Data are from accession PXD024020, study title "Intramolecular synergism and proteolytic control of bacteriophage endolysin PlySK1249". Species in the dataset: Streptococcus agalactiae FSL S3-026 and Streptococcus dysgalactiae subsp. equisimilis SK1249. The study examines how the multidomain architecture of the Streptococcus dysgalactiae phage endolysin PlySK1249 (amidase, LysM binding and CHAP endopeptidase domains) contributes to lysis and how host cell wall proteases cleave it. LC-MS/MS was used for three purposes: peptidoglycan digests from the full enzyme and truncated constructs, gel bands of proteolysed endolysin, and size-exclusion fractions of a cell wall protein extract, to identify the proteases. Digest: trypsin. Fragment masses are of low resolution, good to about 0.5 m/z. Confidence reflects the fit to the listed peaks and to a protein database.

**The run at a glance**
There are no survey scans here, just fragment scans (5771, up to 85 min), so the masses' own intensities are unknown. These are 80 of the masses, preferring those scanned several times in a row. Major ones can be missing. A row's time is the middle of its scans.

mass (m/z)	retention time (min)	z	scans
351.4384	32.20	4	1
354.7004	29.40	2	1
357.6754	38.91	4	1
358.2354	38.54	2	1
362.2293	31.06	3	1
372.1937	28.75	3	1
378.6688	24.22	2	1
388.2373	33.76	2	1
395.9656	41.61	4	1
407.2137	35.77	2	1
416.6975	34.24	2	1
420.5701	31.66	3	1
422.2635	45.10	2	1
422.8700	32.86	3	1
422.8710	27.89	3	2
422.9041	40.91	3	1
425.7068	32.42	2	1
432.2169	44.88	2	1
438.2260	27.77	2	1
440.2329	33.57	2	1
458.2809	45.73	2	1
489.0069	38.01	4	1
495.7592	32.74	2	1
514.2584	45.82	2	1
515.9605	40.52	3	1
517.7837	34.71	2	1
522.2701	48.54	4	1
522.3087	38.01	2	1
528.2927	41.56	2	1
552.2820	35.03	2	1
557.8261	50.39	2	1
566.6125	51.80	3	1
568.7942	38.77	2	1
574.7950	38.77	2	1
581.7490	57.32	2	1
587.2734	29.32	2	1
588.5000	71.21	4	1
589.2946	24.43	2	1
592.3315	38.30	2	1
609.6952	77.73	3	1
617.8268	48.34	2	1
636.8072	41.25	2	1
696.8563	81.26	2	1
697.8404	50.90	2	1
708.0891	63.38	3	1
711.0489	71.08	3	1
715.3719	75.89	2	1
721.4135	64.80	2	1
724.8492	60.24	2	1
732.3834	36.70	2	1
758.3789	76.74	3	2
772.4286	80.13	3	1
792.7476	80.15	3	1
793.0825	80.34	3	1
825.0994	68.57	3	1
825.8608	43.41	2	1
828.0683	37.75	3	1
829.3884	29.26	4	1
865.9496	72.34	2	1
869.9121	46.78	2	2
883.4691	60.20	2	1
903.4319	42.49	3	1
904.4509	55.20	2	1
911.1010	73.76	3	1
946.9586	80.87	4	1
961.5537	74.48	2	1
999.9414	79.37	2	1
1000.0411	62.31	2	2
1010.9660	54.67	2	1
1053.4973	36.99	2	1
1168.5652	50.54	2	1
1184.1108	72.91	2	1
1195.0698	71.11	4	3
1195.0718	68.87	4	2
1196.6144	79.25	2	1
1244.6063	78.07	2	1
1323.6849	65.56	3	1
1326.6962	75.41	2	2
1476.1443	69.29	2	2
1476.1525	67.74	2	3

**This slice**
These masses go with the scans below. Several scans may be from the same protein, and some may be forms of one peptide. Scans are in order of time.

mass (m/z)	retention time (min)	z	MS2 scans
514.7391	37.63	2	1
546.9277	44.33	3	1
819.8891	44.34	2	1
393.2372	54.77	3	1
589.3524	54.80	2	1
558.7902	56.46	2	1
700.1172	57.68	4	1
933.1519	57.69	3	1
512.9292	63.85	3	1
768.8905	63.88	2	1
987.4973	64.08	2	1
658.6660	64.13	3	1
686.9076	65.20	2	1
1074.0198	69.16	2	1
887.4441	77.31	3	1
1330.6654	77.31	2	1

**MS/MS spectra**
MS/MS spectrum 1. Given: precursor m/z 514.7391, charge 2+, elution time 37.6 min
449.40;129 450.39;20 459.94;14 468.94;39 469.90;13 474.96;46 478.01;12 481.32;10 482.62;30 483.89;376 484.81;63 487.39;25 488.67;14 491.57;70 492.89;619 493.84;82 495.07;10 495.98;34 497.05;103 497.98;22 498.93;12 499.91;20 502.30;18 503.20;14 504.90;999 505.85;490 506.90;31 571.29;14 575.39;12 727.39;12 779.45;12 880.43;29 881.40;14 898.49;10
Candidate sequences: not identified

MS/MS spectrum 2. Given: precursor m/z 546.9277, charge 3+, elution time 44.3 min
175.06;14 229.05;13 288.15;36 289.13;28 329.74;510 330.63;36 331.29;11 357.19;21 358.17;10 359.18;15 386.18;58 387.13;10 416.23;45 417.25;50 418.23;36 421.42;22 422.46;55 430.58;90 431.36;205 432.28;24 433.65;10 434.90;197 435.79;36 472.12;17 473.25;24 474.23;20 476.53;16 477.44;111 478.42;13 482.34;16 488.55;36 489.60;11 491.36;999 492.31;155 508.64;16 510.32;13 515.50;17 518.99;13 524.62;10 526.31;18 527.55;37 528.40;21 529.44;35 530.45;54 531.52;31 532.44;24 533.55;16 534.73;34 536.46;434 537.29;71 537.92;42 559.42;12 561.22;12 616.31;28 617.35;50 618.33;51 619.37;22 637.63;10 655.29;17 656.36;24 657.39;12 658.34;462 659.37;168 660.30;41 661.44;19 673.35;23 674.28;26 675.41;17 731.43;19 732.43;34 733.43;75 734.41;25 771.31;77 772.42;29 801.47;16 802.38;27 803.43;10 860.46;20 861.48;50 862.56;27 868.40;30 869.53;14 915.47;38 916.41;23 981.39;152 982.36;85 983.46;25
Candidate sequences:
1. DPHEYEPLPADVEK - 85%
Identified fragments: y6++ at 329.74, y3-H2O at 357.19, y8++ or b7++ at 434.90, y4-NH3 at 473.25, b8++ at 491.36, y6 at 658.34, y6 isotope at 659.37, b8 at 981.39, b8 isotope at 982.36

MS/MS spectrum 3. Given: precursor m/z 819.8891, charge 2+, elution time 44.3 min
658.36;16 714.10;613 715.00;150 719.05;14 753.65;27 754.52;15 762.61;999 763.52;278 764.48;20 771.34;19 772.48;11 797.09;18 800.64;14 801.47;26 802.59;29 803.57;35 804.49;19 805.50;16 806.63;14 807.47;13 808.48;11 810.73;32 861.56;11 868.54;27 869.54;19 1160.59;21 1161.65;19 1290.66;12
Candidate sequences:
1. DPHEYEPLPADVEK - 90%
Identified fragments: y6 at 658.36, y12++ at 714.10, y13++ at 762.61, y8 at 868.54, y8 isotope at 869.54, y10 at 1160.59, y10 isotope at 1161.65

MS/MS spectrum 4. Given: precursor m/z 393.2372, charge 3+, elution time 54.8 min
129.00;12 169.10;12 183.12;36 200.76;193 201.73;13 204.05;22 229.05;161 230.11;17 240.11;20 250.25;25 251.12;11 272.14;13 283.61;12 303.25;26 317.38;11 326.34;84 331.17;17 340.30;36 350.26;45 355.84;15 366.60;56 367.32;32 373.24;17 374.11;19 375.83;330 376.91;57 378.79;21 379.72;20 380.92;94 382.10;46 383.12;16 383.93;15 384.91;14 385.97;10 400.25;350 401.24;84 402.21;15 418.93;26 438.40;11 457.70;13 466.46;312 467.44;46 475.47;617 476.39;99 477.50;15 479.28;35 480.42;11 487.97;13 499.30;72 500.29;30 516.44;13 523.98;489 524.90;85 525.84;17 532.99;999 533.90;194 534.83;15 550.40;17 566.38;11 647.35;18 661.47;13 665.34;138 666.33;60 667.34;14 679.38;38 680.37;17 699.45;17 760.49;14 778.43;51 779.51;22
Candidate sequences:
1. IDLHSIVPVGK - 99%
Identified fragments: y4++ at 200.76, y2 at 204.05, b2 at 229.05, y5++ at 250.25, y3 at 303.25, b6++ at 340.30, y7++ at 350.26, b7-H2O++ at 380.92, y4 at 400.25, y4 isotope at 401.24, y8++ at 418.93, y9-H2O++ at 466.46, y9++ at 475.47, b4 at 479.28, b4 isotope at 480.42, y5 at 499.30, y5 isotope at 500.29, y10-H2O++ at 523.98, y10++ at 532.99, b6 at 679.38, b6 isotope at 680.37, b7 at 778.43, b7 isotope at 779.51

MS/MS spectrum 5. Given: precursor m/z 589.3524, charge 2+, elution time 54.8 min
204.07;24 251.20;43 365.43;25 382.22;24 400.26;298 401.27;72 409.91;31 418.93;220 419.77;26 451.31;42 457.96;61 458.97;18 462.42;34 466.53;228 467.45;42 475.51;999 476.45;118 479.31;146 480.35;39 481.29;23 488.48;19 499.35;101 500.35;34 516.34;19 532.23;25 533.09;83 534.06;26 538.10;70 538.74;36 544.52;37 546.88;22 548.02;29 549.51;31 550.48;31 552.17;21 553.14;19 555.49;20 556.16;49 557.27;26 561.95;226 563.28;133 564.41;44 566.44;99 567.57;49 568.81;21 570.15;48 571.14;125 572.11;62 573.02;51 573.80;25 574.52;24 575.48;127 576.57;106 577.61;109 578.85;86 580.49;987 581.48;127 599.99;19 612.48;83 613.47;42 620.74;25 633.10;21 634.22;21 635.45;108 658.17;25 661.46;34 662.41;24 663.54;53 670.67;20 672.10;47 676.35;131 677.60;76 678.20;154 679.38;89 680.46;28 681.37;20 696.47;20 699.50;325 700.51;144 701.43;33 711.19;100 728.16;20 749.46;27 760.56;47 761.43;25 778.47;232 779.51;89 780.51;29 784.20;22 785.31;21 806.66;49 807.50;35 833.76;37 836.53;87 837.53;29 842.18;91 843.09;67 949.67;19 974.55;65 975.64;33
The same neutral mass as scan 4, at another charge and at about the same time. The peaks in common include scan 4's b4, b7, y2, y4, y5, y8++, y9++ and y10++.
Candidate sequences:
1. IDLHSIVPVGK - 99%
Identified fragments: y2 at 204.07, y4 at 400.26, y4 isotope at 401.27, y8++ at 418.93, a4 at 451.31, y9++ at 475.51, b4 at 479.31, b4 isotope at 480.35, y5 at 499.35, y5 isotope at 500.35, y10++ at 533.09, b5 at 566.44, b5 isotope at 567.57, prec-H2O++ at 580.49, y6 at 612.48, y6 isotope at 613.47, b6-H2O at 661.46, y7 at 699.50, y7 isotope at 700.51, b7-H2O at 760.56, b7-H2O isotope at 761.43, b7 at 778.47, b7 isotope at 779.51, y8 at 836.53, y8 isotope at 837.53, b9 at 974.55, b9 isotope at 975.64

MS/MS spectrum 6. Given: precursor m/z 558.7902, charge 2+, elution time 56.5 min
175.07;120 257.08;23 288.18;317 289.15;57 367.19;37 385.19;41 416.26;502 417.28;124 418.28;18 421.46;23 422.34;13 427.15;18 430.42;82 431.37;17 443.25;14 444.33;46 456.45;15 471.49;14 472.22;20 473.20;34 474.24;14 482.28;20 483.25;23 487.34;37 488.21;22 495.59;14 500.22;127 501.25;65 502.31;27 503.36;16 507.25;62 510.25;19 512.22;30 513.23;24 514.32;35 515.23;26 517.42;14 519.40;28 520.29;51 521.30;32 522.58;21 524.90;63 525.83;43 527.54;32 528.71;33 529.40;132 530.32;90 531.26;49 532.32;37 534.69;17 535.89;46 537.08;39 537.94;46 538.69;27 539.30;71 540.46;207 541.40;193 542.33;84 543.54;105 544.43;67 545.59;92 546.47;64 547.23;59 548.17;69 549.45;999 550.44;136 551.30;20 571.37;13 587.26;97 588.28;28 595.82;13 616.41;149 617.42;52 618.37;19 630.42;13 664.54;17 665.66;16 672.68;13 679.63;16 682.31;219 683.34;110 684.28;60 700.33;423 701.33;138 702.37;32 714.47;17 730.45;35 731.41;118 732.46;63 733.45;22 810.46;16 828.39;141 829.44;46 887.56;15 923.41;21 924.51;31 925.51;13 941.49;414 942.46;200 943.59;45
Candidate sequences: not identified

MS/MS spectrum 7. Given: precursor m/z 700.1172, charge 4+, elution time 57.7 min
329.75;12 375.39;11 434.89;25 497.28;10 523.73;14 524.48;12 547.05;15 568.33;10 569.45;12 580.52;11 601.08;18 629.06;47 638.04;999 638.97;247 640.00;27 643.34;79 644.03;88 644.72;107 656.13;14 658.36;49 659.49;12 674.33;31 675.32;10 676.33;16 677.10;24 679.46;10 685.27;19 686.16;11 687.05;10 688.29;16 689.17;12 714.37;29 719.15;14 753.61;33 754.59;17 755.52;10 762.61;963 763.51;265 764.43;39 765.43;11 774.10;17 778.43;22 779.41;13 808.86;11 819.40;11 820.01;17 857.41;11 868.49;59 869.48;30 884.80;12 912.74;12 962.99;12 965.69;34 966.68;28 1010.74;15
Relative to scan 3, the neutral mass is about 1158.68 Da heavier. Recurring here: scan 3's y6, y8 and y13++.
Candidate sequences:
1. IDLHSIVPVGKDPHEYEPLPADVEK - 99%
Identified fragments: y8++ at 434.89, b12-H2O++ at 629.06, b12++ at 638.04, b17+++ at 644.03, y6 at 658.36, y6 isotope at 659.49, y18+++ at 674.33, y13++ at 762.61, b7 at 778.43, b7 isotope at 779.41, y8 at 868.49, y8 isotope at 869.48, b17++ at 965.69

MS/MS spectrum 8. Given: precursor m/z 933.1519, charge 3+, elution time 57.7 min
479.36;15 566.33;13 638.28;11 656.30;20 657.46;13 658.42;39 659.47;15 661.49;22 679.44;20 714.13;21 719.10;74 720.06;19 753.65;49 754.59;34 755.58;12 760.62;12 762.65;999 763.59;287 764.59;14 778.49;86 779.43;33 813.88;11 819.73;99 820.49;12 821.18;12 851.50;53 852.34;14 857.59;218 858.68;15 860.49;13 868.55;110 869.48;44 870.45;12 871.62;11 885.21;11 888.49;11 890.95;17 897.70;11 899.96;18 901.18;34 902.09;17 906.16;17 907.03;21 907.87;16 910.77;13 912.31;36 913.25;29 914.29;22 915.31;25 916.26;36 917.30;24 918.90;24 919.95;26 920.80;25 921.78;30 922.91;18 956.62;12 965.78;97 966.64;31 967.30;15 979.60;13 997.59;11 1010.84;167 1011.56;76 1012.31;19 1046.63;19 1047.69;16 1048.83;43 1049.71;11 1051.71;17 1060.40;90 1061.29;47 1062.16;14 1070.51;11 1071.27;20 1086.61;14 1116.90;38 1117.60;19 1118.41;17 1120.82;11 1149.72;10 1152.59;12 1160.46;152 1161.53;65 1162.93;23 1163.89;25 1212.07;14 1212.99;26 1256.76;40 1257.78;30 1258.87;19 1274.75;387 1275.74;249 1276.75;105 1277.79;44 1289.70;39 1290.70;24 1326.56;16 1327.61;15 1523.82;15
Same neutral mass as scan 7, in a different charge state and at about the same time. Recurring here: scan 7's b7, b17++, y6, y8 and y13++.
Candidate sequences:
1. IDLHSIVPVGKDPHEYEPLPADVEK - 99%
Identified fragments: y6 at 658.42, y6 isotope at 659.47, b6-H2O at 661.49, b6 at 679.44, y13++ at 762.65, b7 at 778.49, b7 isotope at 779.43, b15++ or y22+++ at 819.73, b8-H2O or y23+++ at 857.59, y8 at 868.55, y8 isotope at 869.48, b16++ at 901.18, b17++ at 965.78, y18++ at 1010.84, y19++ at 1060.40, y21++ or y10 at 1160.46, b12-H2O at 1256.76, b12 at 1274.75, b12 isotope at 1275.74, y11 at 1289.70, y11 isotope at 1290.70

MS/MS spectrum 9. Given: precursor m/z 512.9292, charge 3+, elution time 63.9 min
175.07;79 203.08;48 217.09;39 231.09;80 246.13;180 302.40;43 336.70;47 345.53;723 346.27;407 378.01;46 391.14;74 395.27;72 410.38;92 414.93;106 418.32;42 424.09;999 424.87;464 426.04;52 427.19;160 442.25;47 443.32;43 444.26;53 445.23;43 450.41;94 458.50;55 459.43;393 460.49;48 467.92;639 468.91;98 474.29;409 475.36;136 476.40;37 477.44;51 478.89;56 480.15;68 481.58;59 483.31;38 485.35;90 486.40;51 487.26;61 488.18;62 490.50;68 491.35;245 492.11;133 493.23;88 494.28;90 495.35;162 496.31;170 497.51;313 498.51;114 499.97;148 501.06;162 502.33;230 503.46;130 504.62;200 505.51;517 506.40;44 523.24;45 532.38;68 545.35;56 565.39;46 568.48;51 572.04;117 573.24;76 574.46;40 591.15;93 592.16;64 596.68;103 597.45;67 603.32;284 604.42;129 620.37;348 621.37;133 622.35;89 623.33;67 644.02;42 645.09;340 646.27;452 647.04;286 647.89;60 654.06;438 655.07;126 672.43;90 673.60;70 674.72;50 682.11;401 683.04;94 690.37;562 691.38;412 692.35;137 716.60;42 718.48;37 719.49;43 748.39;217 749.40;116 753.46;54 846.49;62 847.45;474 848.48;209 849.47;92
Candidate sequences:
1. VMFEIAGVSEEVAR - 99%
Identified fragments: y1 at 175.07, b2 at 231.09, y2 at 246.13, y7++ at 395.27, y8++ or b8++ at 424.09, y9++ at 459.43, b9++ at 467.92, y4 at 474.29, y4 isotope at 475.36, y5 at 603.32, y5 isotope at 604.42, b5 at 620.37, b5 isotope at 621.37, b12++ at 646.27, y12++ at 654.06, b13++ at 682.11, y6 at 690.37, y13++ at 719.49, b7 at 748.39, b7 isotope at 749.40, y8 at 846.49, b8 at 847.45, b8 isotope at 848.48

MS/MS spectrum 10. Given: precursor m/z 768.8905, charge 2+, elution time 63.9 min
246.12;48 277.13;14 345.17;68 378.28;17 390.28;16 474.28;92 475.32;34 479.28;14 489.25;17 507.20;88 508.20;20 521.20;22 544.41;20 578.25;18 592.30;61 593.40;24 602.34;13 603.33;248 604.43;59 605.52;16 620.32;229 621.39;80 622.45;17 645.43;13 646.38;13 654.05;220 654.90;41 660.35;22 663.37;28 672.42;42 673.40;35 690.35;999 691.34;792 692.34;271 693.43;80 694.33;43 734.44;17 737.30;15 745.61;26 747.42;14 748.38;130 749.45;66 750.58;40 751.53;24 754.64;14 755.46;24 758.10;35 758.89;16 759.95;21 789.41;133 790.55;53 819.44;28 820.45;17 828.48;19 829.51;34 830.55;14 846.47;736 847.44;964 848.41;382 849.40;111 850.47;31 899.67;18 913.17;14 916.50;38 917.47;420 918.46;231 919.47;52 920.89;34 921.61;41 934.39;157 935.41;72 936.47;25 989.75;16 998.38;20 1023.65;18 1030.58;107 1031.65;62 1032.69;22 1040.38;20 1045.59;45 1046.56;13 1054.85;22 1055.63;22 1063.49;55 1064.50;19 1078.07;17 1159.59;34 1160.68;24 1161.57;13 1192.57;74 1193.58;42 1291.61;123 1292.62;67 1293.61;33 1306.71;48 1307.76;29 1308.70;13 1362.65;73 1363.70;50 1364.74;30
Same neutral mass as scan 9, at another charge and at about the same time. The peaks in common include scan 9's b7, b8, y2, y4, y5, y6, y8 and y12++.
Candidate sequences:
1. VMFEIAGVSEEVAR - 99%
Identified fragments: y2 at 246.12, y3 at 345.17, y4 at 474.28, y4 isotope at 475.32, b4 at 507.20, b4 isotope at 508.20, a5 at 592.30, y5 at 603.33, y5 isotope at 604.43, b5 at 620.32, b5 isotope at 621.39, y12++ at 654.05, a6 at 663.37, y6-H2O at 672.42, y6 at 690.35, b7 at 748.38, b7 isotope at 749.45, prec-H2O++ at 759.95, y7 at 789.41, y7 isotope at 790.55, a8 at 819.44, y8 at 846.47, b8 at 847.44, b8 isotope at 848.41, b9-H2O at 916.50, y9 at 917.47, y9 isotope at 918.46, b9 at 934.39, b9 isotope at 935.41, y10 at 1030.58, y10 isotope at 1031.65, b10-H2O at 1045.59, b10-H2O isotope at 1046.56, b10 at 1063.49, b10 isotope at 1064.50, y11 at 1159.59, y11 isotope at 1160.68, b11 at 1192.57, b11 isotope at 1193.58, b12 at 1291.61, b12 isotope at 1292.62, y12 at 1306.71, y12 isotope at 1307.76, b13 at 1362.65, b13 isotope at 1363.70

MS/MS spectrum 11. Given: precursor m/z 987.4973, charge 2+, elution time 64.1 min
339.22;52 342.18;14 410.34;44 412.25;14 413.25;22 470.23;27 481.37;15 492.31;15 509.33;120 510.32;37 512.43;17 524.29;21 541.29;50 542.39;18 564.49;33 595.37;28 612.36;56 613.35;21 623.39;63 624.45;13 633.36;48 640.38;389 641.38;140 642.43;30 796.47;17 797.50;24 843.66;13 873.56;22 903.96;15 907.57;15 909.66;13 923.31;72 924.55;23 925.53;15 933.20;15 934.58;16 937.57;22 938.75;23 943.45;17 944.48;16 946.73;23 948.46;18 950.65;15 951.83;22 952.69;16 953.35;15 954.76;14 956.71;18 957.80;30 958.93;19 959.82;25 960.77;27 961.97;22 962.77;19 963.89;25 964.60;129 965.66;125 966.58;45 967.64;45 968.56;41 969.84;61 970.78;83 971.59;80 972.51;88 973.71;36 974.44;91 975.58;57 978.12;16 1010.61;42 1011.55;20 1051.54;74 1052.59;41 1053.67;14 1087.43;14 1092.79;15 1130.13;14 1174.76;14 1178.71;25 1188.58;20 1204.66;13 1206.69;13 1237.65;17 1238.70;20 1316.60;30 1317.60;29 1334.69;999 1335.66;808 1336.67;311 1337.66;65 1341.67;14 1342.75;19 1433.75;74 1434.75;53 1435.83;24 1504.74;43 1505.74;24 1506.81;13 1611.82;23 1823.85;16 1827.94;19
Candidate sequences:
1. MPLQAVPWSPAYGNVTDK - 98%
Identified fragments: b4 at 470.23, b5-NH3 at 524.29, b5 at 541.29, b5 isotope at 542.39, a6 at 612.36, b6-NH3 at 623.39, b6-NH3 isotope at 624.45, y6 at 633.36, b6 at 640.38, b6 isotope at 641.38, y16++ at 873.56, y9 at 964.60, b9 at 1010.61, b9 isotope at 1011.55, y10 at 1051.54, y10 isotope at 1052.59, b11 at 1178.71, y12-H2O at 1316.60, y12 at 1334.69, y12 isotope at 1335.66, b12 at 1341.67, y13 at 1433.75, y13 isotope at 1434.75, y14 at 1504.74, y14 isotope at 1505.74, b15 at 1611.82, b17 at 1827.94

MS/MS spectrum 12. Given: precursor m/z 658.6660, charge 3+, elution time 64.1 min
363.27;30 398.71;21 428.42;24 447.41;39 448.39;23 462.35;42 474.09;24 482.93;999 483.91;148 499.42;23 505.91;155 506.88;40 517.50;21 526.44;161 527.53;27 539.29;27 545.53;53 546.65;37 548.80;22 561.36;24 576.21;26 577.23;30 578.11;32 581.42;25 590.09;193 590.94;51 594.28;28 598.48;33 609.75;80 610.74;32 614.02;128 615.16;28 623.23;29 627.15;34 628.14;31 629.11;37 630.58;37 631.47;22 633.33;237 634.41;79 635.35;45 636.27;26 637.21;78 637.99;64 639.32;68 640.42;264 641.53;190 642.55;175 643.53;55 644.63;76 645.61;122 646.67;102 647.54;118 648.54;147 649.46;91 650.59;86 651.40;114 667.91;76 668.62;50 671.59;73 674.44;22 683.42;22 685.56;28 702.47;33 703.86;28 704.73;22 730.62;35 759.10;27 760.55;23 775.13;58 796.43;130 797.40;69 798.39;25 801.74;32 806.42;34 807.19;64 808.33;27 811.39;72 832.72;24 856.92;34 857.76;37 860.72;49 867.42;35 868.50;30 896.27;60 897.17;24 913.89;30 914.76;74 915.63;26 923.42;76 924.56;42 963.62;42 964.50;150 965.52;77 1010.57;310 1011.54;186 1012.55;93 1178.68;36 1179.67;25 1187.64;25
The same neutral mass as scan 11, at another charge and at about the same time. The peaks in common include that scan's b6, b9, b11, y6 and y9.
Candidate sequences:
1. MPLQAVPWSPAYGNVTDK - 99%
Identified fragments: y3 at 363.27, y9++ at 482.93, b9++ at 505.91, y10++ at 526.44, b11++ at 590.09, y6 at 633.33, y6 isotope at 634.41, b6 at 640.42, y12++ at 667.91, y7 at 796.43, y8 at 867.42, b8 at 923.42, b8 isotope at 924.56, y9 at 964.50, y9 isotope at 965.52, b9 at 1010.57, b9 isotope at 1011.54, b11 at 1178.68, b11 isotope at 1179.67

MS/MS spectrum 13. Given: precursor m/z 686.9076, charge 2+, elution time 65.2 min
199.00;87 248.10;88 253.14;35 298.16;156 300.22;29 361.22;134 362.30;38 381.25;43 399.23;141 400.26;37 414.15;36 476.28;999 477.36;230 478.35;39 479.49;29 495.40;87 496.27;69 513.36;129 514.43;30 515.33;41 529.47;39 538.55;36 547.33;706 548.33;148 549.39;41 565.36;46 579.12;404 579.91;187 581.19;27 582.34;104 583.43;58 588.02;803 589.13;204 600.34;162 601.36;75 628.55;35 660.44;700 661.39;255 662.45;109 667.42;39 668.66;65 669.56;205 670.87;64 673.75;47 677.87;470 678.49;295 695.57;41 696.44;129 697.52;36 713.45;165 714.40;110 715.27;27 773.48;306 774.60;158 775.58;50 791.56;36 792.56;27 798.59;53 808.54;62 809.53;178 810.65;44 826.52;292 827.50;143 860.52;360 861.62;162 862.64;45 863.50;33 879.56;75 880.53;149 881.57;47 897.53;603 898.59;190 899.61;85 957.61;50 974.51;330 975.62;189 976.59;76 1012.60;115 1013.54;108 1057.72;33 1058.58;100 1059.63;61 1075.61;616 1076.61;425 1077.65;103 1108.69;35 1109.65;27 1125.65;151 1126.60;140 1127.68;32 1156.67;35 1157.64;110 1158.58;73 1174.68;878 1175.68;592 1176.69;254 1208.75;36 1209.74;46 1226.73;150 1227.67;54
Candidate sequences:
1. VVVTNSILADITK - 99%
Identified fragments: y2 at 248.10, b3 at 298.16, y3 at 361.22, y3 isotope at 362.30, b4-H2O at 381.25, b4 at 399.23, b4 isotope at 400.26, y4 at 476.28, y4 isotope at 477.36, b5-H2O at 495.40, b5 at 513.36, b5 isotope at 514.43, y5 at 547.33, y5 isotope at 548.33, b6-H2O at 582.34, y11++ at 588.02, b6 at 600.34, b6 isotope at 601.36, y6 at 660.44, y6 isotope at 661.39, prec-H2O++ at 677.87, b7-NH3 at 696.44, b7-NH3 isotope at 697.52, b7 at 713.45, y7 at 773.48, y7 isotope at 774.60, b8-H2O at 808.54, b8-NH3 at 809.53, b8-NH3 isotope at 810.65, b8 at 826.52, b8 isotope at 827.50, y8 at 860.52, y8 isotope at 861.62, b9-H2O at 879.56, b9-NH3 at 880.53, b9-NH3 isotope at 881.57, b9 at 897.53, b9 isotope at 898.59, y9-NH3 at 957.61, y9 at 974.51, y9 isotope at 975.62, b10 at 1012.60, y10-NH3 at 1058.58, y10-NH3 isotope at 1059.63, y10 at 1075.61, y10 isotope at 1076.61, b11-NH3 at 1108.69, b11-NH3 isotope at 1109.65, b11 at 1125.65, y11-H2O at 1156.67, y11-NH3 at 1157.64, y11-NH3 isotope at 1158.58, y11 at 1174.68, y11 isotope at 1175.68, b12-H2O at 1208.75, b12-NH3 at 1209.74, b12 at 1226.73, b12 isotope at 1227.67

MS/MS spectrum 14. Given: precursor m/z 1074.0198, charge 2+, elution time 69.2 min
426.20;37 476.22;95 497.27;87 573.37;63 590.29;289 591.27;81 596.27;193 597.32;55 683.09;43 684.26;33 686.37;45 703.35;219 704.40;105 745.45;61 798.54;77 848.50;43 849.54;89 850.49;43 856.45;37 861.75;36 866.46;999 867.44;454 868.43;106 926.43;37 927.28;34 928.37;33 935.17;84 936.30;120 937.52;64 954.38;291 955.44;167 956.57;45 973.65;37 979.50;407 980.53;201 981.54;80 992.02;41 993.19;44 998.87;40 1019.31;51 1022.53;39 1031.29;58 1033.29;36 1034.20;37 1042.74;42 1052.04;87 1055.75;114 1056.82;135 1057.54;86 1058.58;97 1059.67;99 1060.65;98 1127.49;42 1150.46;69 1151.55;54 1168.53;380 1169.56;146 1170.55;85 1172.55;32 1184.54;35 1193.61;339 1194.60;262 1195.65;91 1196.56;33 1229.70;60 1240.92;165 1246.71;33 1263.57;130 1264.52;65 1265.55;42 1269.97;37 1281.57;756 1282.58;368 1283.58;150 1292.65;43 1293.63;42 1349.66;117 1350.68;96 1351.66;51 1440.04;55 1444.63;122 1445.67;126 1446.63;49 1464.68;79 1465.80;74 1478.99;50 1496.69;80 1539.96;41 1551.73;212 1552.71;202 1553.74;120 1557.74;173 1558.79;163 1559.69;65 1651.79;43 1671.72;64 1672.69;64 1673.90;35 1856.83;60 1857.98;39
Candidate sequences:
1. DYFAVSDGVDVIYLNGQSGK - 99%
Identified fragments: b3 at 426.20, y5 at 476.22, b4 at 497.27, y6 at 590.29, y6 isotope at 591.27, b5 at 596.27, y7-NH3 at 686.37, y7 at 703.35, y7 isotope at 704.40, y8-H2O at 848.50, y8 at 866.46, y8 isotope at 867.44, a9 at 926.43, y18++ at 935.17, b9-H2O at 936.30, b9 at 954.38, b9 isotope at 955.44, y9 at 979.50, y9 isotope at 980.53, b11-H2O at 1150.46, b11-H2O isotope at 1151.55, b11 at 1168.53, b11 isotope at 1169.56, y11 at 1193.61, y11 isotope at 1194.60, b12-H2O at 1263.57, b12-H2O isotope at 1264.52, b12 at 1281.57, b12 isotope at 1282.58, y12 at 1292.65, y12 isotope at 1293.63, y13 at 1349.66, y13 isotope at 1350.68, b13 at 1444.63, b13 isotope at 1445.67, y14 at 1464.68, y14 isotope at 1465.80, y15 at 1551.73, y15 isotope at 1552.71, b14 at 1557.74, b14 isotope at 1558.79, b15 at 1671.72, b15 isotope at 1672.69, b17 at 1856.83, b17 isotope at 1857.98

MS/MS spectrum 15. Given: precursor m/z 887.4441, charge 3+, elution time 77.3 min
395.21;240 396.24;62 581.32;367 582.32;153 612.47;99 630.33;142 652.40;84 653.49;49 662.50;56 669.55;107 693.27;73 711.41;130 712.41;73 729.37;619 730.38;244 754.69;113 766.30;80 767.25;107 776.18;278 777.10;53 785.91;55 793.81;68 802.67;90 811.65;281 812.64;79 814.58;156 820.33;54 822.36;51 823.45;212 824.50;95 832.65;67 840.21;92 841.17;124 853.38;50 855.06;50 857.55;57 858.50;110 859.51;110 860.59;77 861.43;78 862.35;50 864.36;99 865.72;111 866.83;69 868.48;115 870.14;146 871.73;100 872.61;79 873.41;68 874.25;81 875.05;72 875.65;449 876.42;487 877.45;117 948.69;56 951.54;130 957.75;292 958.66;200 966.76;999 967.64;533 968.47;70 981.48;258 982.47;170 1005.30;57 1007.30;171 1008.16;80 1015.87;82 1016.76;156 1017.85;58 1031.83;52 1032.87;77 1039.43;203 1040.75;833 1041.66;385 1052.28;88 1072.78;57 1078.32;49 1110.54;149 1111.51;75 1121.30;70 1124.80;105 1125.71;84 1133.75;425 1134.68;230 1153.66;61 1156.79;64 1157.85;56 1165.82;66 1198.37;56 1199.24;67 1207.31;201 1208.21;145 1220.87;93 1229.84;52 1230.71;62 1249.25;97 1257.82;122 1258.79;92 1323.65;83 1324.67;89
Candidate sequences:
1. TTQADLVFYNGINLETGGNAWFTK - 99%
Identified fragments: y3 at 395.21, y3 isotope at 396.24, y4 at 581.32, y4 isotope at 582.32, y11++ at 612.47, b6 at 630.33, y5 at 652.40, b12++ at 662.50, y12++ at 669.55, b7-H2O at 711.41, b7 at 729.37, b7 isotope at 730.38, y14++ at 754.69, y6 at 766.30, b14++ at 776.18, y15++ at 811.65, y7 at 823.45, y7 isotope at 824.50, b8-H2O at 858.50, b8 at 876.42, b8 isotope at 877.45, y17++ at 966.76, y9 at 981.48, y9 isotope at 982.47, y18++ at 1015.87, b9 at 1039.43, b20++ at 1040.75, y19++ at 1072.78, y10 at 1110.54, y10 isotope at 1111.51, b21++ at 1133.75, b10 at 1153.66, b22++ at 1207.31, y22++ at 1229.84, b23++ at 1257.82, b12 at 1323.65

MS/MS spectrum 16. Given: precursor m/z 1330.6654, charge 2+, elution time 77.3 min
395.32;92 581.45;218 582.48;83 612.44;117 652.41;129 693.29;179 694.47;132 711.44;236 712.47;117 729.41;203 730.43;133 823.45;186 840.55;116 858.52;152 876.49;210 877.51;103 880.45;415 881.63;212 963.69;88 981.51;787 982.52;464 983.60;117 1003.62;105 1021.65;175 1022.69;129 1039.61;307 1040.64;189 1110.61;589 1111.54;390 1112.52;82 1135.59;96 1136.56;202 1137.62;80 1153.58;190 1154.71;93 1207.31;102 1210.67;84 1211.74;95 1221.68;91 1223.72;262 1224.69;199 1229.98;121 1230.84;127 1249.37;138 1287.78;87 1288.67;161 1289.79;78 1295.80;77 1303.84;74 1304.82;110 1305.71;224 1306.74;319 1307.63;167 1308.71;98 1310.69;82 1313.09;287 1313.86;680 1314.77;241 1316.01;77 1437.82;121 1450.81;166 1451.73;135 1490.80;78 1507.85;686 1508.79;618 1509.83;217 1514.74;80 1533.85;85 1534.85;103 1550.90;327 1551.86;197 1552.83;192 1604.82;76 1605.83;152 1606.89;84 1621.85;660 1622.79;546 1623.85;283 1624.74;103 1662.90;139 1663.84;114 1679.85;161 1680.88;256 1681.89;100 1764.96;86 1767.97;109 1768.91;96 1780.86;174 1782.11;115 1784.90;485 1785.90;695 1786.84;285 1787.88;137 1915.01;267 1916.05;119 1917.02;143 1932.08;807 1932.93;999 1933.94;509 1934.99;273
The same neutral mass as scan 15, in a different charge state and at about the same time. The peaks in common include scan 15's b10, y3, y4, y5, y7, y9, y10 and y22++.
Candidate sequences:
1. TTQADLVFYNGINLETGGNAWFTK - 90%
Identified fragments: y3 at 395.32, y4 at 581.45, y4 isotope at 582.48, b6-H2O at 612.44, y5 at 652.41, b7-H2O at 711.44, b7 at 729.41, y7 at 823.45, b8-H2O at 858.52, b8 at 876.49, b8 isotope at 877.51, y8 at 880.45, y8 isotope at 881.63, y9 at 981.51, y9 isotope at 982.52, b9-H2O at 1021.65, b9-H2O isotope at 1022.69, b9 at 1039.61, b9 isotope at 1040.64, y10 at 1110.61, y10 isotope at 1111.54, b10-H2O at 1135.59, b10-NH3 at 1136.56, b10-NH3 isotope at 1137.62, b10 at 1153.58, b10 isotope at 1154.71, b11 at 1210.67, y11 at 1223.72, y11 isotope at 1224.69, y22++ at 1229.98, a12 at 1295.80, b12-H2O at 1305.71, b12-NH3 at 1306.74, b12-NH3 isotope at 1307.63, b13 at 1437.82, y13 at 1450.81, y13 isotope at 1451.73, y14-NH3 at 1490.80, y14 at 1507.85, y14 isotope at 1508.79, b14-NH3 at 1533.85, b14 at 1550.90, b14 isotope at 1551.86, y15-NH3 at 1604.82, y15 at 1621.85, y15 isotope at 1622.79, b15-NH3 at 1662.90, b15-NH3 isotope at 1663.84, b15 at 1679.85, b16 at 1780.86, y16 at 1784.90, y17-NH3 at 1915.01, y17-NH3 isotope at 1916.05, y17 at 1932.08, y17 isotope at 1932.93

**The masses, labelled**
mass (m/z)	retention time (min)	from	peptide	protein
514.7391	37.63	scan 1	unknown	-
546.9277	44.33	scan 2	DPHEYEPLPADVEK	Manganese ABC transporter substrate-binding protein (A0A0H1ISD3)
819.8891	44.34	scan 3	DPHEYEPLPADVEK	Manganese ABC transporter substrate-binding protein (A0A0H1ISD3)
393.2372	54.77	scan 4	IDLHSIVPVGK	Manganese ABC transporter substrate-binding protein (A0A0H1ISD3)
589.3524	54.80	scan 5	IDLHSIVPVGK	Manganese ABC transporter substrate-binding protein (A0A0H1ISD3)
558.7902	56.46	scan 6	unknown	-
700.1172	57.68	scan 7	IDLHSIVPVGKDPHEYEPLPADVEK	Manganese ABC transporter substrate-binding protein (A0A0H1ISD3)
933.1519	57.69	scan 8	IDLHSIVPVGKDPHEYEPLPADVEK	Manganese ABC transporter substrate-binding protein (A0A0H1ISD3)
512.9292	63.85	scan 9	VMFEIAGVSEEVAR	rplP
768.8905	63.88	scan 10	VMFEIAGVSEEVAR	rplP
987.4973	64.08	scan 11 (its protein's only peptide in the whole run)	MPLQAVPWSPAYGNVTDK	VOC family protein (A0AAW6XU13) (rests on one peptide)
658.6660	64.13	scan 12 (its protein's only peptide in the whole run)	MPLQAVPWSPAYGNVTDK	VOC family protein (A0AAW6XU13) (rests on one peptide)
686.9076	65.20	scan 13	VVVTNSILADITK	Manganese ABC transporter substrate-binding protein (A0A0H1ISD3)
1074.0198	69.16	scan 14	DYFAVSDGVDVIYLNGQSGK	Manganese ABC transporter substrate-binding protein (A0A0H1ISD3)
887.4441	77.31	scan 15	TTQADLVFYNGINLETGGNAWFTK	Manganese ABC transporter substrate-binding protein (A0A0H1ISD3)
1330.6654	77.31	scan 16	TTQADLVFYNGINLETGGNAWFTK	Manganese ABC transporter substrate-binding protein (A0A0H1ISD3)

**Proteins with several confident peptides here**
- Scans 2, 3, 4, 5, 7, 8, 13, 14, 15 and 16: 6 peptides of Manganese ABC transporter substrate-binding protein (AX245_07420, A0A0H1ISD3). These scans cover residues 35-47, 54-102 and 114-133 of its 309 residues.